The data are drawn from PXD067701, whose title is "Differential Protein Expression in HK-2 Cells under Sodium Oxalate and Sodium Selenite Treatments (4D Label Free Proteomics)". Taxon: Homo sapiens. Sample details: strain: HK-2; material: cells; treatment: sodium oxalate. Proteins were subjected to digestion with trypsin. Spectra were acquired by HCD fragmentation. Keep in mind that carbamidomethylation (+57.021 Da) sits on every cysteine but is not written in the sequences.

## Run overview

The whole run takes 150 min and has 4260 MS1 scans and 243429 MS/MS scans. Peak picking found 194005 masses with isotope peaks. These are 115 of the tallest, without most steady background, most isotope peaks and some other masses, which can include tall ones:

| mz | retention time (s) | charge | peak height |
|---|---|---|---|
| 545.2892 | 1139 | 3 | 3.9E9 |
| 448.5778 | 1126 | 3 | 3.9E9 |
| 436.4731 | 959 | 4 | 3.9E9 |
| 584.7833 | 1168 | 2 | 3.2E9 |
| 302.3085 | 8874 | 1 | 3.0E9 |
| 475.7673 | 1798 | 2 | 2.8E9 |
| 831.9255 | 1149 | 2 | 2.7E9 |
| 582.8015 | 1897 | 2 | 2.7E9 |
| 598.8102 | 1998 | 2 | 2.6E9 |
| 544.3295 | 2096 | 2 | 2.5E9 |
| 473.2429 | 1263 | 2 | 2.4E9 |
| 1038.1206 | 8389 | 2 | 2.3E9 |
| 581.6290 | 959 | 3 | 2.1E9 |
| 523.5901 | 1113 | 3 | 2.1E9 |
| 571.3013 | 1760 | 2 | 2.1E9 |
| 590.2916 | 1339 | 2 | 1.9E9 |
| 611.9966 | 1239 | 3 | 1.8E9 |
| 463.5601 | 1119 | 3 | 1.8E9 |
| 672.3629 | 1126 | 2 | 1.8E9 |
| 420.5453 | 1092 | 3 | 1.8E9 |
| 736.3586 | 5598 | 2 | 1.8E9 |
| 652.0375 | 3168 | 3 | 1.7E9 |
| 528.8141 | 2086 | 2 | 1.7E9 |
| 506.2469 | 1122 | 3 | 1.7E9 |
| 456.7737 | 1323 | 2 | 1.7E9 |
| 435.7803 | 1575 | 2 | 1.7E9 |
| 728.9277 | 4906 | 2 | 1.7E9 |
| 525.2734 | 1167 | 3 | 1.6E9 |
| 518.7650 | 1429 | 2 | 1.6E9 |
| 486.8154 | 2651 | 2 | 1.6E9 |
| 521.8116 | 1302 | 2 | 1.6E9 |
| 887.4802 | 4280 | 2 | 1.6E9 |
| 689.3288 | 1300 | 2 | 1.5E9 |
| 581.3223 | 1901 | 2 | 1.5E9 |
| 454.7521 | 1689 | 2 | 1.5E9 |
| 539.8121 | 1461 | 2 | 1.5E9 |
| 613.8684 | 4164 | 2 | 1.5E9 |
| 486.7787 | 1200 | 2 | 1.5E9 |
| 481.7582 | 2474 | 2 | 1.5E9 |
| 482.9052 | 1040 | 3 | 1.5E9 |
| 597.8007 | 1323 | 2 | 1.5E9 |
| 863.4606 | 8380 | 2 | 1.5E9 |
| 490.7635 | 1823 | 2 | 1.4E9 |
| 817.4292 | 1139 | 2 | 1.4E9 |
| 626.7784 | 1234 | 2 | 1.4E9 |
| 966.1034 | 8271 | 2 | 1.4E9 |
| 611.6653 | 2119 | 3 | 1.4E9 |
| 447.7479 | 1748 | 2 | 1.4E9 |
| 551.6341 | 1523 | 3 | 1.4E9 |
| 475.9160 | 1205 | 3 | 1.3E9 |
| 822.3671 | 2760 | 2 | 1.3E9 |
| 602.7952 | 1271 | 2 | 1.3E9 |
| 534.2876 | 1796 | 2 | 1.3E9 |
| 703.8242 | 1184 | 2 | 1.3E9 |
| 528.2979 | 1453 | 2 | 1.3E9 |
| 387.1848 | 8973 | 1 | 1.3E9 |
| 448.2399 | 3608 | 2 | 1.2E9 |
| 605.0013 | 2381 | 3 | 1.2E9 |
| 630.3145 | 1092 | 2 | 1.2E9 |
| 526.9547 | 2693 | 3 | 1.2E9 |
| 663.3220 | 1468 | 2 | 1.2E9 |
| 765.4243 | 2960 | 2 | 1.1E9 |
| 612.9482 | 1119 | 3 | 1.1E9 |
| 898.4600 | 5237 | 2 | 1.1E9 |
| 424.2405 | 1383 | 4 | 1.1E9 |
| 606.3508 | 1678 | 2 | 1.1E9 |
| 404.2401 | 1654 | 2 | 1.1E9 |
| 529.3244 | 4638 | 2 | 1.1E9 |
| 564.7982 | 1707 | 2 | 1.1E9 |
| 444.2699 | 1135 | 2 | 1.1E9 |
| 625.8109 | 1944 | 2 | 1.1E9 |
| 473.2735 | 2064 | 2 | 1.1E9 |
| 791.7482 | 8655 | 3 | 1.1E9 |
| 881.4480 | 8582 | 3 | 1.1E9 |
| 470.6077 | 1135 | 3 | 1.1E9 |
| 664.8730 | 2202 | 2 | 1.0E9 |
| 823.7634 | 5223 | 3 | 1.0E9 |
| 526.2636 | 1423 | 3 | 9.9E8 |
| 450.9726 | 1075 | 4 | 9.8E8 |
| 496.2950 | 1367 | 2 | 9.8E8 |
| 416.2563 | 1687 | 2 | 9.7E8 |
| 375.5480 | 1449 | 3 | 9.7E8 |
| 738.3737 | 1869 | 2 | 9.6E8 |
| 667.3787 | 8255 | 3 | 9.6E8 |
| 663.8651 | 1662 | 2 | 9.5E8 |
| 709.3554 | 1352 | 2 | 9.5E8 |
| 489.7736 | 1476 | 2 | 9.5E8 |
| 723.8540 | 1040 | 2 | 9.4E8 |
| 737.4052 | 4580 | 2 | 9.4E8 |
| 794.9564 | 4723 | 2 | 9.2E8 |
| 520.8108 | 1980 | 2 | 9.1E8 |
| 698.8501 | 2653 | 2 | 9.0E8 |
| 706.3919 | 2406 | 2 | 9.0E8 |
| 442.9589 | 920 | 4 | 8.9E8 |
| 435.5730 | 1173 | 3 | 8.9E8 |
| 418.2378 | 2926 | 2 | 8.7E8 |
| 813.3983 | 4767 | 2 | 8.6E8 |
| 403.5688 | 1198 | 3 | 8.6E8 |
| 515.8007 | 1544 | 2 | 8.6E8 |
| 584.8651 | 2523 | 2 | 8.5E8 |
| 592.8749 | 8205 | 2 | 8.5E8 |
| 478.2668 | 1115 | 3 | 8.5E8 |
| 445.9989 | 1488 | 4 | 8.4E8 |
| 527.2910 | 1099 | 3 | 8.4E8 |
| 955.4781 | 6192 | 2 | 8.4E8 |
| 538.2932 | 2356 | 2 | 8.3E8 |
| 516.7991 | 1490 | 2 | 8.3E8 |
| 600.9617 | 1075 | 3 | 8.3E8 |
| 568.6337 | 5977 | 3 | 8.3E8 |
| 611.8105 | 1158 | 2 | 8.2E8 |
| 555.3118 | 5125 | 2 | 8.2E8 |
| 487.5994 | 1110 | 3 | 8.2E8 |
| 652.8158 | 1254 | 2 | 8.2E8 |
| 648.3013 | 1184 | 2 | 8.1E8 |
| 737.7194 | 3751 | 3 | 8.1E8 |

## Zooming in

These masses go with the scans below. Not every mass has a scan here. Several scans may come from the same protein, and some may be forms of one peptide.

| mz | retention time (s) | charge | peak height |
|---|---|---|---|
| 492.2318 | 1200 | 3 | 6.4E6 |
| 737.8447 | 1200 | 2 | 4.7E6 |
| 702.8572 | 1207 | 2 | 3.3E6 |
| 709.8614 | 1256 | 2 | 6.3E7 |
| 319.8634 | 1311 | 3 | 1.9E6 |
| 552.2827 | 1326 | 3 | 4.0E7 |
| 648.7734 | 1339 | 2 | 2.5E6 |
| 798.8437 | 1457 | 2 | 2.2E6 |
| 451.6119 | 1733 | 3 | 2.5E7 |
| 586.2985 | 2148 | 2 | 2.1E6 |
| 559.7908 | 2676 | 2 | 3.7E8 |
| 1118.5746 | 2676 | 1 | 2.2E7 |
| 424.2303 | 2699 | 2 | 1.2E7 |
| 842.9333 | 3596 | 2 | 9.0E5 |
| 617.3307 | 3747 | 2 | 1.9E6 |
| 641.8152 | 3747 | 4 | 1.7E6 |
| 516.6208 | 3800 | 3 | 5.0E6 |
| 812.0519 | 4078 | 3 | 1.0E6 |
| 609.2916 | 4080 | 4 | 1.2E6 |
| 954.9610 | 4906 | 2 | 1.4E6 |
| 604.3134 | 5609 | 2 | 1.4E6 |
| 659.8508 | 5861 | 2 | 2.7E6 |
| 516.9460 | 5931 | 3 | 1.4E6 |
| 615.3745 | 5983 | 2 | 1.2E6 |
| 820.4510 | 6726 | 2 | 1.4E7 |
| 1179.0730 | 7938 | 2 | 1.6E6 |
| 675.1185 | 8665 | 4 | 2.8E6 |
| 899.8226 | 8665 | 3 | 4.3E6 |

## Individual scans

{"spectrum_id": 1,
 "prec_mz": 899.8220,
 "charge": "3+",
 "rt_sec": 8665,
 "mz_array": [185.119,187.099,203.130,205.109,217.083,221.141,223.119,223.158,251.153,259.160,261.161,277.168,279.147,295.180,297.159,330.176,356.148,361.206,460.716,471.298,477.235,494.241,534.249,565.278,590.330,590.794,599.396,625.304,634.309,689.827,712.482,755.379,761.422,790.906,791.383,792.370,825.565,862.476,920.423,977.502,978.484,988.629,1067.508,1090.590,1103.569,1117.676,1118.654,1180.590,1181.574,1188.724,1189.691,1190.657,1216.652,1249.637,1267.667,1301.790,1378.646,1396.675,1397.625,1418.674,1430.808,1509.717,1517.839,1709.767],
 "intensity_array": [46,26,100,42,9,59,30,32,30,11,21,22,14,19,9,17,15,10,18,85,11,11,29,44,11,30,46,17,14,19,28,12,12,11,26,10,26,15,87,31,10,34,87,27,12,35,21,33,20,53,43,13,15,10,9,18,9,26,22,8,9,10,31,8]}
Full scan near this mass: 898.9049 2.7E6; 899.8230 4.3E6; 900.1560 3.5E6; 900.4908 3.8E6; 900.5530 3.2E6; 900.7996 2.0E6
Rank 1: HIQDAPEEFISELAEYLIKPLNK
Match confidence: 0.99
Runners-up: none
Peak annotations: 217.083 is internal-SE; 223.158 is a2; 251.153 is b2; 261.161 is y2; 356.148 is internal-PEE; 361.206 is b3-H2O; 460.716 is b8(2+); 471.298 is y4; 494.241 is b4; 534.249 is b9(2+); 565.278 is b5; 590.794 is b10(2+); 599.396 is y5; 625.304 is b11-H2O(2+); 634.309 is b11(2+); 689.827 is b12-H2O(2+); 712.482 is y6; 755.379 is b13(2+); 791.383 is b7; 825.565 is y7; 920.423 is b8; 988.629 is y8; 1067.508 is b9; 1117.676 is y9; 1180.590 is b10; 1188.724 is y10; 1267.667 is b22-NH3(2+); 1301.790 is y11; 1378.646 is b12-H2O; 1396.675 is b12; 1509.717 is b13

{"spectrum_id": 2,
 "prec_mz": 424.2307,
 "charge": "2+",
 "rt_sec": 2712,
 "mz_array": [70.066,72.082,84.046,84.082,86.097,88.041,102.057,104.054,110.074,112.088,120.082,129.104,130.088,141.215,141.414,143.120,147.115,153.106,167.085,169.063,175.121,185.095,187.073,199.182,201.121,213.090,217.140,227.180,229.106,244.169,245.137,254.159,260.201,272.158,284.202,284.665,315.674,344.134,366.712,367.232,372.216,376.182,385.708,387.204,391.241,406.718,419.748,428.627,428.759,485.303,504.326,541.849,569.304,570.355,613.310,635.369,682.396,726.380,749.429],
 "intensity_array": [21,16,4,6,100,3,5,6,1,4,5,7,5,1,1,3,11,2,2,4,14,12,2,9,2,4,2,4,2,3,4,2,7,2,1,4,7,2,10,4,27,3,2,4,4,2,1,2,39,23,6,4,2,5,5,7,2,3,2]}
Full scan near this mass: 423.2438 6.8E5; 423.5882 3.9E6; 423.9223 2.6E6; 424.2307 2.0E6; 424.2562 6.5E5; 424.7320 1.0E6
Rank 1: DPMIMLK
Match confidence: 0.99
Runners-up: none
Peak annotations: 70.066 is P immonium; 84.082 is K-NH3 immonium; 86.097 is L/I immonium; 88.041 is a1; 104.054 is M immonium; 129.104 is y1-H2O; 130.088 is y1-NH3; 147.115 is y1; 185.095 is a2; 213.090 is b2; 217.140 is internal-MI-CO; 245.137 is internal-MI; 260.201 is y2; 344.134 is b3; 366.712 is y6(2+); 391.241 is y3; 504.326 is y4; 635.369 is y5

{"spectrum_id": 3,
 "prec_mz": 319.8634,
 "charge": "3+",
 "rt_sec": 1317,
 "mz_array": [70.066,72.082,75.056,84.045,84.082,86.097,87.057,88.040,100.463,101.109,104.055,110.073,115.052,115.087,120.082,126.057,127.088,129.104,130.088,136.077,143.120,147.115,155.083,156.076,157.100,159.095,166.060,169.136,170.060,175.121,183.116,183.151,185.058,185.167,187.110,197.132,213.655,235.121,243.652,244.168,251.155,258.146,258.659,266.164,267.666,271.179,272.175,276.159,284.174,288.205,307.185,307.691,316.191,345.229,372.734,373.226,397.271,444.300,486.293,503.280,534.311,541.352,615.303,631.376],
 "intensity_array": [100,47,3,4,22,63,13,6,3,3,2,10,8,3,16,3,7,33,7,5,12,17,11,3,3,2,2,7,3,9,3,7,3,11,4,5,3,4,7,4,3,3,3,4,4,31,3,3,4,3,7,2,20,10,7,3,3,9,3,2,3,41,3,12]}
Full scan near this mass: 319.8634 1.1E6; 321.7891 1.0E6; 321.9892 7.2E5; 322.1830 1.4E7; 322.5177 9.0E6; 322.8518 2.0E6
Rank 1: GGVIPHIHK
Match confidence: 0.85
Runners-up: none
Peak annotations: 70.066 is P immonium; 72.082 is V immonium; 84.082 is K-NH3 immonium; 86.097 is L/I immonium; 87.057 is a2; 101.109 is K immonium; 110.073 is H immonium; 115.052 is b2; 129.104 is y1-H2O; 130.088 is y1-NH3; 147.115 is y1; 157.100 is internal-GV; 235.121 is internal-PH; 251.155 is internal-HI; 266.164 is y2-H2O; 267.666 is y4(2+); 284.174 is y2; 316.191 is y5(2+); 372.734 is y6(2+); 631.376 is y5

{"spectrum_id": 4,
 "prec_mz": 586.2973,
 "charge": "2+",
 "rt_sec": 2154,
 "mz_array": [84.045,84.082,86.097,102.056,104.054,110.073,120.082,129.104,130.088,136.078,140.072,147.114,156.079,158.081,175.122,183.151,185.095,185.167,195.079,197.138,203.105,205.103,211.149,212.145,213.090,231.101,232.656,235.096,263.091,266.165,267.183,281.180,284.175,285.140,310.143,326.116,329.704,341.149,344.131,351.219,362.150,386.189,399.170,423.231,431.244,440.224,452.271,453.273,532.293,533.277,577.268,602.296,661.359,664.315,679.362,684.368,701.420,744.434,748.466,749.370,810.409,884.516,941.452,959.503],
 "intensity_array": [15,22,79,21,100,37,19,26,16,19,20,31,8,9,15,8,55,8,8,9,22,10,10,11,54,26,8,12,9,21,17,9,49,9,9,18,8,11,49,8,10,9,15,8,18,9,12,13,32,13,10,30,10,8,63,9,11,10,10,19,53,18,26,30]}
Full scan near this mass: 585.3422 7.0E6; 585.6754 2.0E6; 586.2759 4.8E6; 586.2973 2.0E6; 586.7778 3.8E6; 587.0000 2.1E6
Rank 1: DPPLFPSENR
Match confidence: 0.98
Runners-up: none
Peak annotations: 84.045 is E-H2O immonium; 86.097 is L/I immonium; 102.056 is E immonium; 120.082 is F immonium; 175.122 is y1; 185.095 is a2; 195.079 is b2-H2O; 213.090 is b2; 310.143 is b3; 423.231 is b4; 602.296 is y5; 749.370 is y6; 959.503 is y8

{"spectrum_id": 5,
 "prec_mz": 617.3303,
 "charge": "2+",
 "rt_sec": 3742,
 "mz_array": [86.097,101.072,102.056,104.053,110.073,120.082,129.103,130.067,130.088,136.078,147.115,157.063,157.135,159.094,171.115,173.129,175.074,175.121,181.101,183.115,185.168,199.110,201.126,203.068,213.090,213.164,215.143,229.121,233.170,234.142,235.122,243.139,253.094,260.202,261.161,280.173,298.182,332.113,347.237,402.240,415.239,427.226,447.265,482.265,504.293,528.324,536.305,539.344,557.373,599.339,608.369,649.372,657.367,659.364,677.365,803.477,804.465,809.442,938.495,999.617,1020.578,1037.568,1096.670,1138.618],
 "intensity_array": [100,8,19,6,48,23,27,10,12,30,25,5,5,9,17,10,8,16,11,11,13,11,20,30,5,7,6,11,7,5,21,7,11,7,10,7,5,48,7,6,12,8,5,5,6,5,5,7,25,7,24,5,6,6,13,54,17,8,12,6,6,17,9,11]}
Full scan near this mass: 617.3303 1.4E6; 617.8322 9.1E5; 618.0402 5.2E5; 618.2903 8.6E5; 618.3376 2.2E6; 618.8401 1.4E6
Rank 1: SDEVPGLFIEK
Match confidence: 0.99
Runners-up: none
Peak annotations: 86.097 is L/I immonium; 102.056 is E immonium; 120.082 is F immonium; 129.103 is y1-H2O; 130.088 is y1-NH3; 147.115 is y1; 175.074 is a2; 203.068 is b2; 332.113 is b3; 402.240 is y7(2+); 415.239 is internal-PGLF; 528.324 is internal-PGLFI; 657.367 is internal-PGLFIE; 803.477 is y7

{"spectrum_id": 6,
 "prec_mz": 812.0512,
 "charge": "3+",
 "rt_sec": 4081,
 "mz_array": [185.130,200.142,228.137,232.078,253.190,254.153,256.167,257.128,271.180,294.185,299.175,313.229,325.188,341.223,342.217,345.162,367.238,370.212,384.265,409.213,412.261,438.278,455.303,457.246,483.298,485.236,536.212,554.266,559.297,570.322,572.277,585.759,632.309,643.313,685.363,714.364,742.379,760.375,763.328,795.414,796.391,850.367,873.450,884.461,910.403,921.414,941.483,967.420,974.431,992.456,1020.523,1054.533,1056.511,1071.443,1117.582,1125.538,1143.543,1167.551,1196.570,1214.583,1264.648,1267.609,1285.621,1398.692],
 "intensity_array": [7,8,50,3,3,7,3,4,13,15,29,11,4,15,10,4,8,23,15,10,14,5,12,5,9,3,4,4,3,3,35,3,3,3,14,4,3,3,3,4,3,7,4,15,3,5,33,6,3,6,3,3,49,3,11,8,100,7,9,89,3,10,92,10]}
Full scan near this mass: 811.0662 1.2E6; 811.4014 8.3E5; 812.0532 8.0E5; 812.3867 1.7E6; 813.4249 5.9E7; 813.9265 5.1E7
Rank 1: ITDCFHCHVFPFLQQEEAR
Match confidence: 0.90
Runners-up: none
Peak annotations: 536.212 is b8(2+); 559.297 is y9(2+); 585.759 is b9(2+); 632.309 is y5; 742.379 is y12-NH3(2+); 760.375 is y6; 873.450 is y7; 1020.523 is y8; 1071.443 is b8; 1117.582 is y9; 1264.648 is y10

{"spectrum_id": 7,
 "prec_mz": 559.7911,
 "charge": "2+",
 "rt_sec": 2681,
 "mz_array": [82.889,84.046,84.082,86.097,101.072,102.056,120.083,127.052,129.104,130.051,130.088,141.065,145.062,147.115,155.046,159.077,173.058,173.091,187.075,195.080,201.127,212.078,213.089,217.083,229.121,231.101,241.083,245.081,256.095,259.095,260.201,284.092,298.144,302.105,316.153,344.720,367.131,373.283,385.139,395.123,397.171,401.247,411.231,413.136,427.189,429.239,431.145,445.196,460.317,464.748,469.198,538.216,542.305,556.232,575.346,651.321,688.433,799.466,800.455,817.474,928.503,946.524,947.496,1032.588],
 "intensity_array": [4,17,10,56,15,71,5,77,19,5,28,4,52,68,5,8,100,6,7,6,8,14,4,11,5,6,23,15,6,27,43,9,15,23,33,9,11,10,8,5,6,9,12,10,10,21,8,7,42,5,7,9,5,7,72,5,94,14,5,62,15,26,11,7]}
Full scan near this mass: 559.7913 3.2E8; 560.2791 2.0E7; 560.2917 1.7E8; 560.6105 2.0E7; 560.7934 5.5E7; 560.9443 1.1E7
Rank 1: GDEELDSLIK
Match confidence: 0.99
Runners-up: none
Peak annotations: 84.046 is E-H2O immonium; 84.082 is K-NH3 immonium; 86.097 is L/I immonium; 102.056 is E immonium; 129.104 is y1-H2O; 130.088 is y1-NH3; 145.062 is a2; 147.115 is y1; 155.046 is b2-H2O; 173.058 is b2; 201.127 is internal-SL; 217.083 is internal-DE-CO; 229.121 is internal-LD; 231.101 is internal-EE-CO; 241.083 is internal-EE-H2O; 245.081 is internal-DE; 259.095 is internal-EE; 260.201 is y2; 284.092 is b3-H2O; 298.144 is internal-LDS-H2O; 302.105 is b3; 316.153 is internal-LDS; 344.720 is y6(2+); 373.283 is y3; 413.136 is b4-H2O; 429.239 is internal-LDSL; 431.145 is b4; 445.196 is internal-ELDS; 460.317 is y4; 575.346 is y5; 688.433 is y6; 799.466 is y7-H2O; 800.455 is y7-NH3; 817.474 is y7; 928.503 is y8-H2O; 946.524 is y8

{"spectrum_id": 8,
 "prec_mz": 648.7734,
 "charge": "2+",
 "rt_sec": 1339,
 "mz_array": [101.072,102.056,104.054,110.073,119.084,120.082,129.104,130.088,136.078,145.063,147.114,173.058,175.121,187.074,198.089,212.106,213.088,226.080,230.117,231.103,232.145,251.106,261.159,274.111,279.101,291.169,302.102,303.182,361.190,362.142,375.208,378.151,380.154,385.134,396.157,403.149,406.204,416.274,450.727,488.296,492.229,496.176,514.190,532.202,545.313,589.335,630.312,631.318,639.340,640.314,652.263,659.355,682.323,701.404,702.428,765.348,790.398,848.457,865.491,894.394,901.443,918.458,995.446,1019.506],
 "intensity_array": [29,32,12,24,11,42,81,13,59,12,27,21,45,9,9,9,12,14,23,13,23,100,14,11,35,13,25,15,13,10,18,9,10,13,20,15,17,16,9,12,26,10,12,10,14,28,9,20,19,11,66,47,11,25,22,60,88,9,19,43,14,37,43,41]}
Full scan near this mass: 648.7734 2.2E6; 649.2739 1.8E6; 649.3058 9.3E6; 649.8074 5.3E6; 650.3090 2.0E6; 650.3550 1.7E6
Rank 1: N[Deamidated]GETELCMEGR
Match confidence: 0.99
Runners-up: none
Peak annotations: 102.056 is E immonium; 104.054 is M immonium; 145.063 is a2; 173.058 is b2; 175.121 is y1; 232.145 is y2; 302.102 is b3; 361.190 is y3; 403.149 is b4; 492.229 is y4; 514.190 is b5-H2O; 652.263 is y5; 765.348 is y6; 894.394 is y7; 995.446 is y8

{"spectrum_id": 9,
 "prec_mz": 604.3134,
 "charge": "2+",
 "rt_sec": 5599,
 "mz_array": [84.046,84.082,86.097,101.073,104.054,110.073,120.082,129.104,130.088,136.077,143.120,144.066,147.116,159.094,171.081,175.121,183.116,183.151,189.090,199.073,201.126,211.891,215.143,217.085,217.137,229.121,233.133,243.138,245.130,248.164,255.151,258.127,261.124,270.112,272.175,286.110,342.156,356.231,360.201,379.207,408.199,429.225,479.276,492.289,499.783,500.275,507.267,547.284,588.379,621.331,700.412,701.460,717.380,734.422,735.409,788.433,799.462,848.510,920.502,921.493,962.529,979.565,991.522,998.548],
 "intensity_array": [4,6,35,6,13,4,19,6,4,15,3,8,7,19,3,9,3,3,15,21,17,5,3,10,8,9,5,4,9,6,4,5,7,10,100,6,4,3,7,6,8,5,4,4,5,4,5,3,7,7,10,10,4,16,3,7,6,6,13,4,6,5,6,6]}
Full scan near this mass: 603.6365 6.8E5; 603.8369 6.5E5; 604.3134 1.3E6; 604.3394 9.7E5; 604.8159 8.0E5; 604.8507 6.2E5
Rank 1: DTAWLEIMTK
Match confidence: 0.99
Runners-up: none
Peak annotations: 84.046 is E-H2O immonium; 84.082 is K-NH3 immonium; 86.097 is L/I immonium; 104.054 is M immonium; 129.104 is y1-H2O; 130.088 is y1-NH3; 147.116 is y1; 159.094 is W immonium; 189.090 is a2; 199.073 is b2-H2O; 217.085 is b2; 248.164 is y2; 270.112 is b3-H2O; 379.207 is y3; 492.289 is y4; 621.331 is y5; 734.422 is y6; 920.502 is y7

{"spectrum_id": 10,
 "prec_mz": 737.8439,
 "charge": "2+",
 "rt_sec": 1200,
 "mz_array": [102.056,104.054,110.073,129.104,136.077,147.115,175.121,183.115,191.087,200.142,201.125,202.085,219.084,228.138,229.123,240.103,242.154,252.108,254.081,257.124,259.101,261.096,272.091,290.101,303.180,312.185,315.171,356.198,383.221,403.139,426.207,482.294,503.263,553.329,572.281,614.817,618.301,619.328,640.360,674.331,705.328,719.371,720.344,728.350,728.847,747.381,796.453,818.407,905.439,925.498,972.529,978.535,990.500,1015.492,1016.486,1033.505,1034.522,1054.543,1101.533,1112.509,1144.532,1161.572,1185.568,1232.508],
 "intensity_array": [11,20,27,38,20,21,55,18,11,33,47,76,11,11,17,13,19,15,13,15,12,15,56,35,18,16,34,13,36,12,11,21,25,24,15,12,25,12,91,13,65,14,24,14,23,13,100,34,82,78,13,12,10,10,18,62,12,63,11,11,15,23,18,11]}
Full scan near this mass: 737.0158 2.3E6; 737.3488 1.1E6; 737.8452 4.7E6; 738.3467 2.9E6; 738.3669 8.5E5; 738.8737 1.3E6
Rank 1: DSSMEEGVSAVAHR
Match confidence: 0.99
Runners-up: none
Peak annotations: 102.056 is E immonium; 104.054 is M immonium; 110.073 is H immonium; 175.121 is y1; 242.154 is internal-AVA; 272.091 is b3-H2O; 290.101 is b3; 312.185 is y2; 315.171 is internal-GVSA; 383.221 is y3; 482.294 is y4; 553.329 is y5; 640.360 is y6; 796.453 is y8; 925.498 is y9; 1054.543 is y10

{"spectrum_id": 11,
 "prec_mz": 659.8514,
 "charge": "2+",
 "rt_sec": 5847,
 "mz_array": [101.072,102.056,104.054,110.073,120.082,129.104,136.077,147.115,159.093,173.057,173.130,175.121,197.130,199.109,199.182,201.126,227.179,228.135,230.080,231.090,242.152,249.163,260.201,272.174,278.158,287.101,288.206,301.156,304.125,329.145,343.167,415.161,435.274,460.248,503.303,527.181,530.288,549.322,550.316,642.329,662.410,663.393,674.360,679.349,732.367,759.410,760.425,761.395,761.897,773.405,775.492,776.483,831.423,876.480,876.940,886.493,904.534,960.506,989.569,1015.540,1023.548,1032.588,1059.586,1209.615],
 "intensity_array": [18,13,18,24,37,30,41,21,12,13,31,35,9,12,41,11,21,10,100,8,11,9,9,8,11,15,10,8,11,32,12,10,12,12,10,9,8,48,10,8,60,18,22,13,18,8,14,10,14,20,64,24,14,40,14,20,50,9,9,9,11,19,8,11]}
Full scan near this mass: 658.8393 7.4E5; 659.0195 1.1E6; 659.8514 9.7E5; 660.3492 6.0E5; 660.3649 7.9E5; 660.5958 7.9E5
Rank 1: DGNQELLNFLR
Match confidence: 0.99
Runners-up: none
Peak annotations: 101.072 is Q immonium; 102.056 is E immonium; 120.082 is F immonium; 173.057 is b2; 175.121 is y1; 287.101 is b3; 288.206 is y2; 415.161 is b4; 435.274 is y3; 527.181 is b5-NH3; 549.322 is y4; 662.410 is y5; 775.492 is y6; 904.534 is y7; 1032.588 is y8

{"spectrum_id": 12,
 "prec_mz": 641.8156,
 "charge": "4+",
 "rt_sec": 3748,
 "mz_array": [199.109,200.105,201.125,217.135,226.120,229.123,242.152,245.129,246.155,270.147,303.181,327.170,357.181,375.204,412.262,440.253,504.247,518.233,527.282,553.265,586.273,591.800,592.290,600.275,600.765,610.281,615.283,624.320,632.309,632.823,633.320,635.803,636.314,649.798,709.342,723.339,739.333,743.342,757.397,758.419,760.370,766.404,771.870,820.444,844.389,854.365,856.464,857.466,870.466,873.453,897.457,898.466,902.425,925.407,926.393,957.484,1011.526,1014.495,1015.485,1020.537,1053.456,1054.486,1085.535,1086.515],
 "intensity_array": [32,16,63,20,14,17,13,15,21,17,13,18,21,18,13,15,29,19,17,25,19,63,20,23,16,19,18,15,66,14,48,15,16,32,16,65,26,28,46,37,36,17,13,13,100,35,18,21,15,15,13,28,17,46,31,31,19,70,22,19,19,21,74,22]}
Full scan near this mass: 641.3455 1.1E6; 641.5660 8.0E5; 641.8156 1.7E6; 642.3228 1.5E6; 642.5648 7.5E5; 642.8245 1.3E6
Rank 1: KITDCFHCHVFPFLQQEEAR isolated at M+2
Match confidence: 0.90
Runners-up: none
Peak annotations: 246.155 is y2; 375.204 is y3; 440.253 is b4-H2O; 504.247 is y4; 600.275 is b9(2+); 615.283 is y5-NH3; 624.320 is y10-NH3(2+); 632.309 is y5; 632.823 is y10(2+); 633.320 is y10(2+) isotope; 649.798 is b10(2+); 723.339 is b11(2+); 743.342 is y6-NH3; 760.370 is y6; 771.870 is b12(2+); 873.453 is y7; 902.425 is b7; 1020.537 is y8; 1085.535 is b17-H2O(2+)

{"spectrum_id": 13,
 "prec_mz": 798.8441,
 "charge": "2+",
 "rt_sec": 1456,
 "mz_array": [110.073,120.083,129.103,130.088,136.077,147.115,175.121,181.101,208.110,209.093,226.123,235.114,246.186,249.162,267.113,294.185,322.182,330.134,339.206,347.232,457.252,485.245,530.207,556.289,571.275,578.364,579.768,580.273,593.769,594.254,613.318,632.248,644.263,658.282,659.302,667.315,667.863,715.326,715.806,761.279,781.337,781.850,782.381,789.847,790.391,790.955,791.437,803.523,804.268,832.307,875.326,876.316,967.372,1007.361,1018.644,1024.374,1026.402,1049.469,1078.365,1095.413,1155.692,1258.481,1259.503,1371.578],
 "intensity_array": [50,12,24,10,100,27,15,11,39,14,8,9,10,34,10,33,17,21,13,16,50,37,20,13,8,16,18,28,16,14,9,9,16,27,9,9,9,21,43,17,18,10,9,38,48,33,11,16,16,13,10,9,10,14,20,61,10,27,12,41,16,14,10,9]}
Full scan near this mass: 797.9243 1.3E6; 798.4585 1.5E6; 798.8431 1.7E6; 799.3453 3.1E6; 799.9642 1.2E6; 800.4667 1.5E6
Rank 1: QPLYAGYCNHENM
Match confidence: 0.99
Runners-up: none
Peak annotations: 110.073 is H immonium; 136.077 is Y immonium; 208.110 is b2-H2O; 209.093 is b2-NH3; 226.123 is b2; 267.113 is internal-HE; 322.182 is b3-NH3; 339.206 is b3; 485.245 is b4-NH3; 530.207 is y4; 556.289 is b5-NH3; 593.769 is b10-H2O(2+); 594.254 is b10-NH3(2+); 644.263 is y5; 658.282 is b11-H2O(2+); 715.806 is b12-NH3(2+); 789.847 is precursor-H2O(2+); 1007.361 is y8-NH3; 1024.374 is y8; 1049.469 is b9-H2O; 1078.365 is y9-NH3; 1095.413 is y9; 1258.481 is y10; 1371.578 is y11

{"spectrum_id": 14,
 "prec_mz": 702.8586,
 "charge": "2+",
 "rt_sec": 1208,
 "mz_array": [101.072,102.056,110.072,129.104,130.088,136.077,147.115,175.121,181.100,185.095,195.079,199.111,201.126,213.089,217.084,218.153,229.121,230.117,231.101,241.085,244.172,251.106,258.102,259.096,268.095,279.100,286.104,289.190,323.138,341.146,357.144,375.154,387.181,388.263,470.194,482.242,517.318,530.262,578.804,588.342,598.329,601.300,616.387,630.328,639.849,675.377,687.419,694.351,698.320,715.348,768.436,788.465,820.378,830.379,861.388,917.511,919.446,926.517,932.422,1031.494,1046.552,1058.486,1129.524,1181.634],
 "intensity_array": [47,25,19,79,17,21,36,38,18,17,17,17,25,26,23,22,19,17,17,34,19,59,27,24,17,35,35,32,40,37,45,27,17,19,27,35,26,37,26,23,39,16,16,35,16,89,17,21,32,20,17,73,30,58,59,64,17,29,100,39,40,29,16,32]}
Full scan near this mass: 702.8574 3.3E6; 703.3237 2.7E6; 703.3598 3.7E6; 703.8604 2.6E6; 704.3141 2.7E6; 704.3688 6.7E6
Rank 1: ETQEEISAEVAAK
Match confidence: 0.99
Runners-up: none
Peak annotations: 101.072 is Q immonium; 102.056 is a1; 129.104 is y1-H2O; 130.088 is y1-NH3; 147.115 is y1; 201.126 is y2-NH3; 213.089 is b2-H2O; 218.153 is y2; 231.101 is b2; 289.190 is y3; 341.146 is b3-H2O; 388.263 is y4; 470.194 is b4-H2O; 578.804 is y11-H2O(2+); 588.342 is y6; 675.377 is y7; 694.351 is precursor-NH3(2+); 788.465 is y8; 917.511 is y9; 1046.552 is y10

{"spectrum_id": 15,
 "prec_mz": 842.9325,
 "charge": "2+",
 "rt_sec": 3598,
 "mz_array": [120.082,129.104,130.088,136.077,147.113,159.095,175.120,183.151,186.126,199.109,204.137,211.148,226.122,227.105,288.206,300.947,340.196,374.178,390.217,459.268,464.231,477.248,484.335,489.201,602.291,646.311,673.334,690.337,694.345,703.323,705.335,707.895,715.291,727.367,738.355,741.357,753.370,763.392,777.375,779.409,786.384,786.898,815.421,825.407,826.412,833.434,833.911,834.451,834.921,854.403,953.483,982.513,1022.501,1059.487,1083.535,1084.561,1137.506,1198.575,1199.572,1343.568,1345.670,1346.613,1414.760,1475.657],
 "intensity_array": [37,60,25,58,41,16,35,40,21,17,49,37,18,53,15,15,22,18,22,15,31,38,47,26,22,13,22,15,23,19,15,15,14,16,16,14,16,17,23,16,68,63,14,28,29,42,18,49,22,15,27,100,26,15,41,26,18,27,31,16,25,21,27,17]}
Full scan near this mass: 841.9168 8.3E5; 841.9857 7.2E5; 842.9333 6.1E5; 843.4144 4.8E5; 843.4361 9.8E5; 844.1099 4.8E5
Rank 1: LPEFDTPGHTLSWGK
Match confidence: 0.99
Runners-up: none
Peak annotations: 120.082 is F immonium; 129.104 is y1-H2O; 130.088 is y1-NH3; 147.113 is y1; 159.095 is W immonium; 183.151 is a2; 186.126 is y2-H2O; 204.137 is y2; 211.148 is b2; 390.217 is y3; 477.248 is y4; 489.201 is internal-PEFD; 602.291 is b5; 673.334 is y12(2+); 703.323 is b6; 741.357 is b13(2+); 777.375 is y14-H2O(2+); 786.384 is y14(2+); 833.911 is precursor-H2O(2+); 982.513 is y9; 1198.575 is y11; 1199.572 is y11 isotope; 1345.670 is y12

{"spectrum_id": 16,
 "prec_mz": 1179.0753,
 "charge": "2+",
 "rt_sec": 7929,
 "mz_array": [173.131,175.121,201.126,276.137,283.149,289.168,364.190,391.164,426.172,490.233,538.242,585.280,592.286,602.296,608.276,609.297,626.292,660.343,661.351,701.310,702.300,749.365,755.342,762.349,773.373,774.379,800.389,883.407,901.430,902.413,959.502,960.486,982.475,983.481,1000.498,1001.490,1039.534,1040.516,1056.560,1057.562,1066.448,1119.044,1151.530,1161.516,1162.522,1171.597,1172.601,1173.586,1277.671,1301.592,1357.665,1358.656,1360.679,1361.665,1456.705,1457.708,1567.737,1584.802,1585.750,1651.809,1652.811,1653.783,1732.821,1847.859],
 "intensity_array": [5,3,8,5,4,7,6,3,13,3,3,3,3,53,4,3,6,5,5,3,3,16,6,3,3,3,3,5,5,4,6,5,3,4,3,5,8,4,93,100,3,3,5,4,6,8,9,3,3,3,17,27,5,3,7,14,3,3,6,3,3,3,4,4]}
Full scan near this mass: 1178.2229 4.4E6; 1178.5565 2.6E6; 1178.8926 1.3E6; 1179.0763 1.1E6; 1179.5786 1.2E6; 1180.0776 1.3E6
Relative to scan 4, the neutral mass is about 1185.56 Da heavier. Recurring here: scan 4's y1, y5, y6 and y8.
Rank 1: TVYFDFQVGEDPPLFPSENR
Match confidence: 0.99
Runners-up: none
Peak annotations: 173.131 is a2; 175.121 is y1; 201.126 is b2; 276.137 is internal-FQ; 289.168 is y2; 364.190 is b3; 391.164 is internal-DFQ; 426.172 is internal-YFD; 490.233 is internal-DFQV; 585.280 is y5-NH3; 602.296 is y5; 608.276 is b5-H2O; 626.292 is b5; 749.365 is y6; 755.342 is b6-H2O; 773.373 is b6; 883.407 is b7-H2O; 901.430 is b7; 959.502 is y8; 982.475 is b8-H2O; 983.481 is b8-NH3; 1000.498 is b8; 1039.534 is y9-NH3; 1056.560 is y9; 1057.562 is y9 isotope; 1171.597 is y10; 1172.601 is y10 isotope; 1301.592 is b11; 1357.665 is y12; 1456.705 is y13; 1567.737 is y14-NH3; 1584.802 is y14

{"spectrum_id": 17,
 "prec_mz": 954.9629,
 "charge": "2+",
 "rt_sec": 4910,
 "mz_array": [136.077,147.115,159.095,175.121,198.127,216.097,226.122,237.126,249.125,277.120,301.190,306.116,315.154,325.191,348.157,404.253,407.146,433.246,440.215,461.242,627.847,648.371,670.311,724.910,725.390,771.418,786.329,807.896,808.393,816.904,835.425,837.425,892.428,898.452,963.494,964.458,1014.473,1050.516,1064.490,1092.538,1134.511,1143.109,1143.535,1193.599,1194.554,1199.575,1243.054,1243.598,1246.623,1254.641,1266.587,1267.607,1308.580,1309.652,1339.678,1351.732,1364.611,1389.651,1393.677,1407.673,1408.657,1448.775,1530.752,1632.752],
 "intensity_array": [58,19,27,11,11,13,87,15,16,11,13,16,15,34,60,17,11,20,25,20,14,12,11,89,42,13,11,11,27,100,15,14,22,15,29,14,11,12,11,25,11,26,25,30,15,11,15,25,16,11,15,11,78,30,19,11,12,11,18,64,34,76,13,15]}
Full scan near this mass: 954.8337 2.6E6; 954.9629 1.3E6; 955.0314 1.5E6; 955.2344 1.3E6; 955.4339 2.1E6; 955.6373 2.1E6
Rank 1: FEPQVDTEAEDMISAVK
Match confidence: 0.99
Runners-up: none
Peak annotations: 147.115 is y1; 249.125 is a2; 277.120 is b2; 325.191 is internal-PQV; 404.253 is y4; 440.215 is internal-PQVD; 648.371 is y6; 670.311 is internal-PQVDTE; 807.896 is y15-H2O(2+); 808.393 is y15-NH3(2+); 816.904 is y15(2+); 892.428 is y8; 963.494 is y9; 1092.538 is y10; 1193.599 is y11; 1308.580 is y12; 1389.651 is y13-H2O; 1407.673 is y13; 1632.752 is y15

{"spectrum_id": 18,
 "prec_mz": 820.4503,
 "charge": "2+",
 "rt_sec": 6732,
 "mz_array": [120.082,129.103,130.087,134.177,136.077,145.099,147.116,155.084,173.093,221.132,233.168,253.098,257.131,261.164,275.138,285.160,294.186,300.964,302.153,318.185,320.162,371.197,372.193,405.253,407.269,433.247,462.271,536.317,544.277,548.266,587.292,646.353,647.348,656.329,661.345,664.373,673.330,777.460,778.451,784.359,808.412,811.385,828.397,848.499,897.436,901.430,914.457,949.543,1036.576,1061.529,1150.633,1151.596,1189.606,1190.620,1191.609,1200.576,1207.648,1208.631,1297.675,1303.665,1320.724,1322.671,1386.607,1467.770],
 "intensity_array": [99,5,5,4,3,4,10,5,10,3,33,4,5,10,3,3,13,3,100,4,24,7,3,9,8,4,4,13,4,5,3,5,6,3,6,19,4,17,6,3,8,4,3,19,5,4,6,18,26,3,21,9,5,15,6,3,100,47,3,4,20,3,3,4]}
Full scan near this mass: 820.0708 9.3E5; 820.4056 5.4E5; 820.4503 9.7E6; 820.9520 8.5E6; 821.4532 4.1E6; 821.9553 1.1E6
Rank 1: ATFIGNSTAIQELFK
Match confidence: 0.99
Runners-up: none
Peak annotations: 120.082 is F immonium; 129.103 is y1-H2O; 130.087 is y1-NH3; 145.099 is a2; 147.116 is y1; 155.084 is b2-H2O; 173.093 is b2; 233.168 is internal-FI-CO; 261.164 is internal-FI; 285.160 is internal-IGN; 294.186 is y2; 302.153 is b3-H2O; 318.185 is internal-FIG; 320.162 is b3; 371.197 is internal-IQE; 372.193 is internal-IGNS; 405.253 is a4; 407.269 is y3; 433.247 is b4; 536.317 is y4; 587.292 is b6-NH3; 646.353 is y5-H2O; 647.348 is y5-NH3; 664.373 is y5; 673.330 is b7-H2O; 777.460 is y6; 848.499 is y7; 949.543 is y8; 1036.576 is y9; 1150.633 is y10; 1189.606 is y11-H2O; 1190.620 is y11-NH3; 1207.648 is y11; 1320.724 is y12; 1467.770 is y13

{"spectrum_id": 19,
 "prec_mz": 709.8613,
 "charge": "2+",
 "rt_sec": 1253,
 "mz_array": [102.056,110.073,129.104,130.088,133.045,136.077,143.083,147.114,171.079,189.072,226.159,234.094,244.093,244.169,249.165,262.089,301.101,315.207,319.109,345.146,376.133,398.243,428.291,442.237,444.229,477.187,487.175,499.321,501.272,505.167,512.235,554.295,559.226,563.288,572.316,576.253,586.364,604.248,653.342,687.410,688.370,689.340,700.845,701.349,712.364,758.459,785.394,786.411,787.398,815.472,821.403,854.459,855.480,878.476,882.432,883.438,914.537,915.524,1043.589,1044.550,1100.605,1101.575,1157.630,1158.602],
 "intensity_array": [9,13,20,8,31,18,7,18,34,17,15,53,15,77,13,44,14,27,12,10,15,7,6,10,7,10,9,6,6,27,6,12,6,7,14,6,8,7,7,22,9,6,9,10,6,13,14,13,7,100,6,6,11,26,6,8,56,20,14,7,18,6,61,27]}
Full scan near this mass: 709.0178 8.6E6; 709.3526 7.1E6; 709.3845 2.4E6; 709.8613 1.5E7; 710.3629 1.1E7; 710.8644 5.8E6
Rank 1: CTGGEVGATSALAPK
Match confidence: 0.99
Runners-up: none
Peak annotations: 102.056 is E immonium; 129.104 is y1-H2O; 130.088 is y1-NH3; 133.045 is a1; 147.114 is y1; 226.159 is y2-H2O; 234.094 is a2; 244.169 is y2; 262.089 is b2; 301.101 is b3-H2O; 315.207 is y3; 319.109 is b3; 345.146 is internal-TGGE; 376.133 is b4; 428.291 is y4; 576.253 is a6; 586.364 is y6; 604.248 is b6; 687.410 is y7; 700.845 is precursor-H2O(2+); 701.349 is precursor-NH3(2+); 758.459 is y8; 815.472 is y9; 914.537 is y10; 1043.589 is y11; 1100.605 is y12; 1157.630 is y13

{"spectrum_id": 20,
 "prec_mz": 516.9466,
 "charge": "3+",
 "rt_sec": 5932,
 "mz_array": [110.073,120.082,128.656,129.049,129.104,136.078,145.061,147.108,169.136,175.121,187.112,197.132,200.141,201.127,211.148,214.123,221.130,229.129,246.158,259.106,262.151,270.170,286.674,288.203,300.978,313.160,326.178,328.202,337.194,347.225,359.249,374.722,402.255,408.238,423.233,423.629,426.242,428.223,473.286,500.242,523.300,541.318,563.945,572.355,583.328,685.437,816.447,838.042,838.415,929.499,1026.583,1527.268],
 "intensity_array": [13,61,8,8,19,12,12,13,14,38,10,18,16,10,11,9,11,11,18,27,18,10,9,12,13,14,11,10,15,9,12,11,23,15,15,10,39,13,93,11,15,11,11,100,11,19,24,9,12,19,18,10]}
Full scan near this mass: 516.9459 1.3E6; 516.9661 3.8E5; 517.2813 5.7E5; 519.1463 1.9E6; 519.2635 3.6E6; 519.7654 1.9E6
Rank 1: SGNITFDEIVNIAR
Match confidence: 0.99
Runners-up: none
Peak annotations: 120.082 is F immonium; 145.061 is b2; 175.121 is y1; 229.129 is y2-NH3; 246.158 is y2; 259.106 is b3; 286.674 is y5(2+); 359.249 is y3; 473.286 is y4; 572.355 is y5; 685.437 is y6; 929.499 is y8

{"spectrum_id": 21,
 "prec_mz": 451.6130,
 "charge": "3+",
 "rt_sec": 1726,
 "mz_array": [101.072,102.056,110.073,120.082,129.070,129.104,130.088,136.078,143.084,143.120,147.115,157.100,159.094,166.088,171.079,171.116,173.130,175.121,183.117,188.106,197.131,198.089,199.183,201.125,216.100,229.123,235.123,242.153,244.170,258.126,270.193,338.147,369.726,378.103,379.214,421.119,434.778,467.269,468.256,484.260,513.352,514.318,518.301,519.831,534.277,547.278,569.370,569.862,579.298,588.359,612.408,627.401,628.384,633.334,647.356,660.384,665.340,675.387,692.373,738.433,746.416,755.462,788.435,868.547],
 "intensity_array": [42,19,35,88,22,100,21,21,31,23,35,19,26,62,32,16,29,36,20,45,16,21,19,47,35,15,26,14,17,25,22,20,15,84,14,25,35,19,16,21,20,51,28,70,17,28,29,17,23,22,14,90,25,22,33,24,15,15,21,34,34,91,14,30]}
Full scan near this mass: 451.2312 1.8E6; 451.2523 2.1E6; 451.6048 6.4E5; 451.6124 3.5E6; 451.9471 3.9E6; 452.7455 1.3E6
Rank 1: NLSGLVPIRDLR
Match confidence: 0.45
Runners-up: none
Peak annotations: 175.121 is y1; 270.193 is y2-H2O; 434.778 is y7(2+); 467.269 is b5-H2O; 519.831 is y9(2+); 868.547 is y7

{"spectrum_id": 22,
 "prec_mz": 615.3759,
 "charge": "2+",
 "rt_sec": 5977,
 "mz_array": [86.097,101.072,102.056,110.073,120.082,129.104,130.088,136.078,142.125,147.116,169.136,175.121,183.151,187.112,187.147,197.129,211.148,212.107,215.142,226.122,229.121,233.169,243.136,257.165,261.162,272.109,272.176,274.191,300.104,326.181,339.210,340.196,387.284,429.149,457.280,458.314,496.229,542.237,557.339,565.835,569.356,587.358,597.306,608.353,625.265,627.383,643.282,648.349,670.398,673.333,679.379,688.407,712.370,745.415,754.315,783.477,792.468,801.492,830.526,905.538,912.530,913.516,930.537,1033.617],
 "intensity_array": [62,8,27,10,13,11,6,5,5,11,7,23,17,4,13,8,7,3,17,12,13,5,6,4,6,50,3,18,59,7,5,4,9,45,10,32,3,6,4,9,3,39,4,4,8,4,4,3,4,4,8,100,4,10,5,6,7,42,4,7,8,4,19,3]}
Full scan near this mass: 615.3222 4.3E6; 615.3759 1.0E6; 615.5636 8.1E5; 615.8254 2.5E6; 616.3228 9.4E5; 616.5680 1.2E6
Rank 1: VPQIIAFLNSK
Match confidence: 0.55
Runners-up: none
Peak annotations: 86.097 is L/I immonium; 101.072 is Q immonium; 120.082 is F immonium; 129.104 is y1-H2O; 130.088 is y1-NH3; 147.116 is y1; 169.136 is a2; 197.129 is b2; 340.196 is y6(2+); 565.835 is y10(2+); 608.353 is y5; 679.379 is y6; 792.468 is y7; 905.538 is y8; 1033.617 is y9

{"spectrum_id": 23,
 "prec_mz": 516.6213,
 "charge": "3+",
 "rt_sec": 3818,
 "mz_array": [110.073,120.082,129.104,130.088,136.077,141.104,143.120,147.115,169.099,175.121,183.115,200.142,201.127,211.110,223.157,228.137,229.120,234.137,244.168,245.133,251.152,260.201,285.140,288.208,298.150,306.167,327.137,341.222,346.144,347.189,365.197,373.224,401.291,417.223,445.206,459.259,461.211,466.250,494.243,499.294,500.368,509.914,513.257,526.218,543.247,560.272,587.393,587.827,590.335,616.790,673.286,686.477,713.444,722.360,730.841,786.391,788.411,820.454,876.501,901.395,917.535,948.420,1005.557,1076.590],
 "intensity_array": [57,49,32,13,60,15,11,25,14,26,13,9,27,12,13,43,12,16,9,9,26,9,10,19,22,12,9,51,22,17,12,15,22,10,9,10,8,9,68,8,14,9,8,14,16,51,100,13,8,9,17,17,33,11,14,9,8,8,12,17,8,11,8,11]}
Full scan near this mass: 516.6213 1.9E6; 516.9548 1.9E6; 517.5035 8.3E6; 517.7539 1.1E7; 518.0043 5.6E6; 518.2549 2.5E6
Rank 1: INFPAEYPFKPPK
Match confidence: 0.99
Runners-up: none
Peak annotations: 120.082 is F immonium; 129.104 is y1-H2O; 130.088 is y1-NH3; 136.077 is Y immonium; 147.115 is y1; 200.142 is a2; 211.110 is b2-NH3; 228.137 is b2; 244.168 is y2; 341.222 is y3; 461.211 is internal-PAEY; 713.444 is y6; 876.501 is y7; 1005.557 is y8; 1076.590 is y9

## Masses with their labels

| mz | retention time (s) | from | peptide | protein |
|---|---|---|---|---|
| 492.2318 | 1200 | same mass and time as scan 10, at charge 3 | DSSMEEGVSAVAHR | TCIRG1 |
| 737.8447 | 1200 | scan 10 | DSSMEEGVSAVAHR | TCIRG1 |
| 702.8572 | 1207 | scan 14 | ETQEEISAEVAAK | LUC7L2 |
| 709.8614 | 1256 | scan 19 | CTGGEVGATSALAPK | RPL12 |
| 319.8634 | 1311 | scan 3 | GGVIPHIHK | H2AZ1 (or a close relative) |
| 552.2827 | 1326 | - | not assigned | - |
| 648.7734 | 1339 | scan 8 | N[Deamidated]GETELCMEGR | AHSA1 |
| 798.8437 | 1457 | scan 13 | QPLYAGYCNHENM | HEXB |
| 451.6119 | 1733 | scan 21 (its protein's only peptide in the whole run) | NLSGLVPIRDLR (only a guess) | INPP4A, if the peptide is right (rests on one peptide) |
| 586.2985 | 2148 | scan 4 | DPPLFPSENR | TMED7 (or a close relative) |
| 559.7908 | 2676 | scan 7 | GDEELDSLIK | H2AZ1 (or a close relative) |
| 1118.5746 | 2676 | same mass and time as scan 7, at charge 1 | GDEELDSLIK | H2AZ1 (or a close relative) |
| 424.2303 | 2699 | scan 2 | DPMIMLK | SMU1 |
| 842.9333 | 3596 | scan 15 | LPEFDTPGHTLSWGK | HEXB |
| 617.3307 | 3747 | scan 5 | SDEVPGLFIEK | BAZ1B |
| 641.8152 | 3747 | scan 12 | KITDCFHCHVFPFLQQEEAR isolated at M+2 | TCIRG1 |
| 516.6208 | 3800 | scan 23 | INFPAEYPFKPPK | UBE2L3 |
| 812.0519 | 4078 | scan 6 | ITDCFHCHVFPFLQQEEAR | TCIRG1 |
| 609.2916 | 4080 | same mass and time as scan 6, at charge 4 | ITDCFHCHVFPFLQQEEAR | TCIRG1 |
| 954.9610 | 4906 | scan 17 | FEPQVDTEAEDMISAVK | BAZ1B |
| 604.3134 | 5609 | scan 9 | DTAWLEIMTK | BAZ1B |
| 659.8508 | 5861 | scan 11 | DGNQELLNFLR | BAZ1B |
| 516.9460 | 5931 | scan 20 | SGNITFDEIVNIAR | RPL12 |
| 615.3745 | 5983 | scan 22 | VPQIIAFLNSK (uncertain) | UFL1, if the peptide is right |
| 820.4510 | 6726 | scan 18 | ATFIGNSTAIQELFK | TUBB4B (or a close relative) |
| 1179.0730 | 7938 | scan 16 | TVYFDFQVGEDPPLFPSENR | TMED7 (or a close relative) |
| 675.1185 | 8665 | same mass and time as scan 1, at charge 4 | HIQDAPEEFISELAEYLIKPLNK | UFL1 |
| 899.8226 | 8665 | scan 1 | HIQDAPEEFISELAEYLIKPLNK | UFL1 |

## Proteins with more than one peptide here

- Scans 3 and 7: 2 peptides of Histone H2A.Z (H2AZ1, P0C0S5). These scans cover residues 93-102 and 108-116 of its 128 residues. Each could also come from a close relative.
- Scans 4 and 16: 2 peptides of Transmembrane emp24 domain-containing protein 7 (TMED7, Q9Y3B3). These scans cover residues 121-140 of its 224 residues. Each could also come from a close relative.
- Scans 5, 9, 11 and 17: 4 peptides of Tyrosine-protein kinase BAZ1B (BAZ1B, Q9UIG0). These scans cover residues 104-113, 827-843, 916-926 and 1046-1056 of its 1483 residues.
- Scans 6, 10 and 12: 3 peptides of V-type proton ATPase 116 kDa subunit a 3 (TCIRG1, Q13488). These scans cover residues 234-253 and 338-351 of its 830 residues.
- Scans 13 and 15: 2 peptides of Beta-hexosaminidase subunit beta (HEXB, P07686). These scans cover residues 286-300 and 544-556 of its 556 residues.
- Scans 19 and 20: 2 peptides of Large ribosomal subunit protein uL11 (RPL12, P30050). These scans cover residues 17-31 and 101-114 of its 165 residues.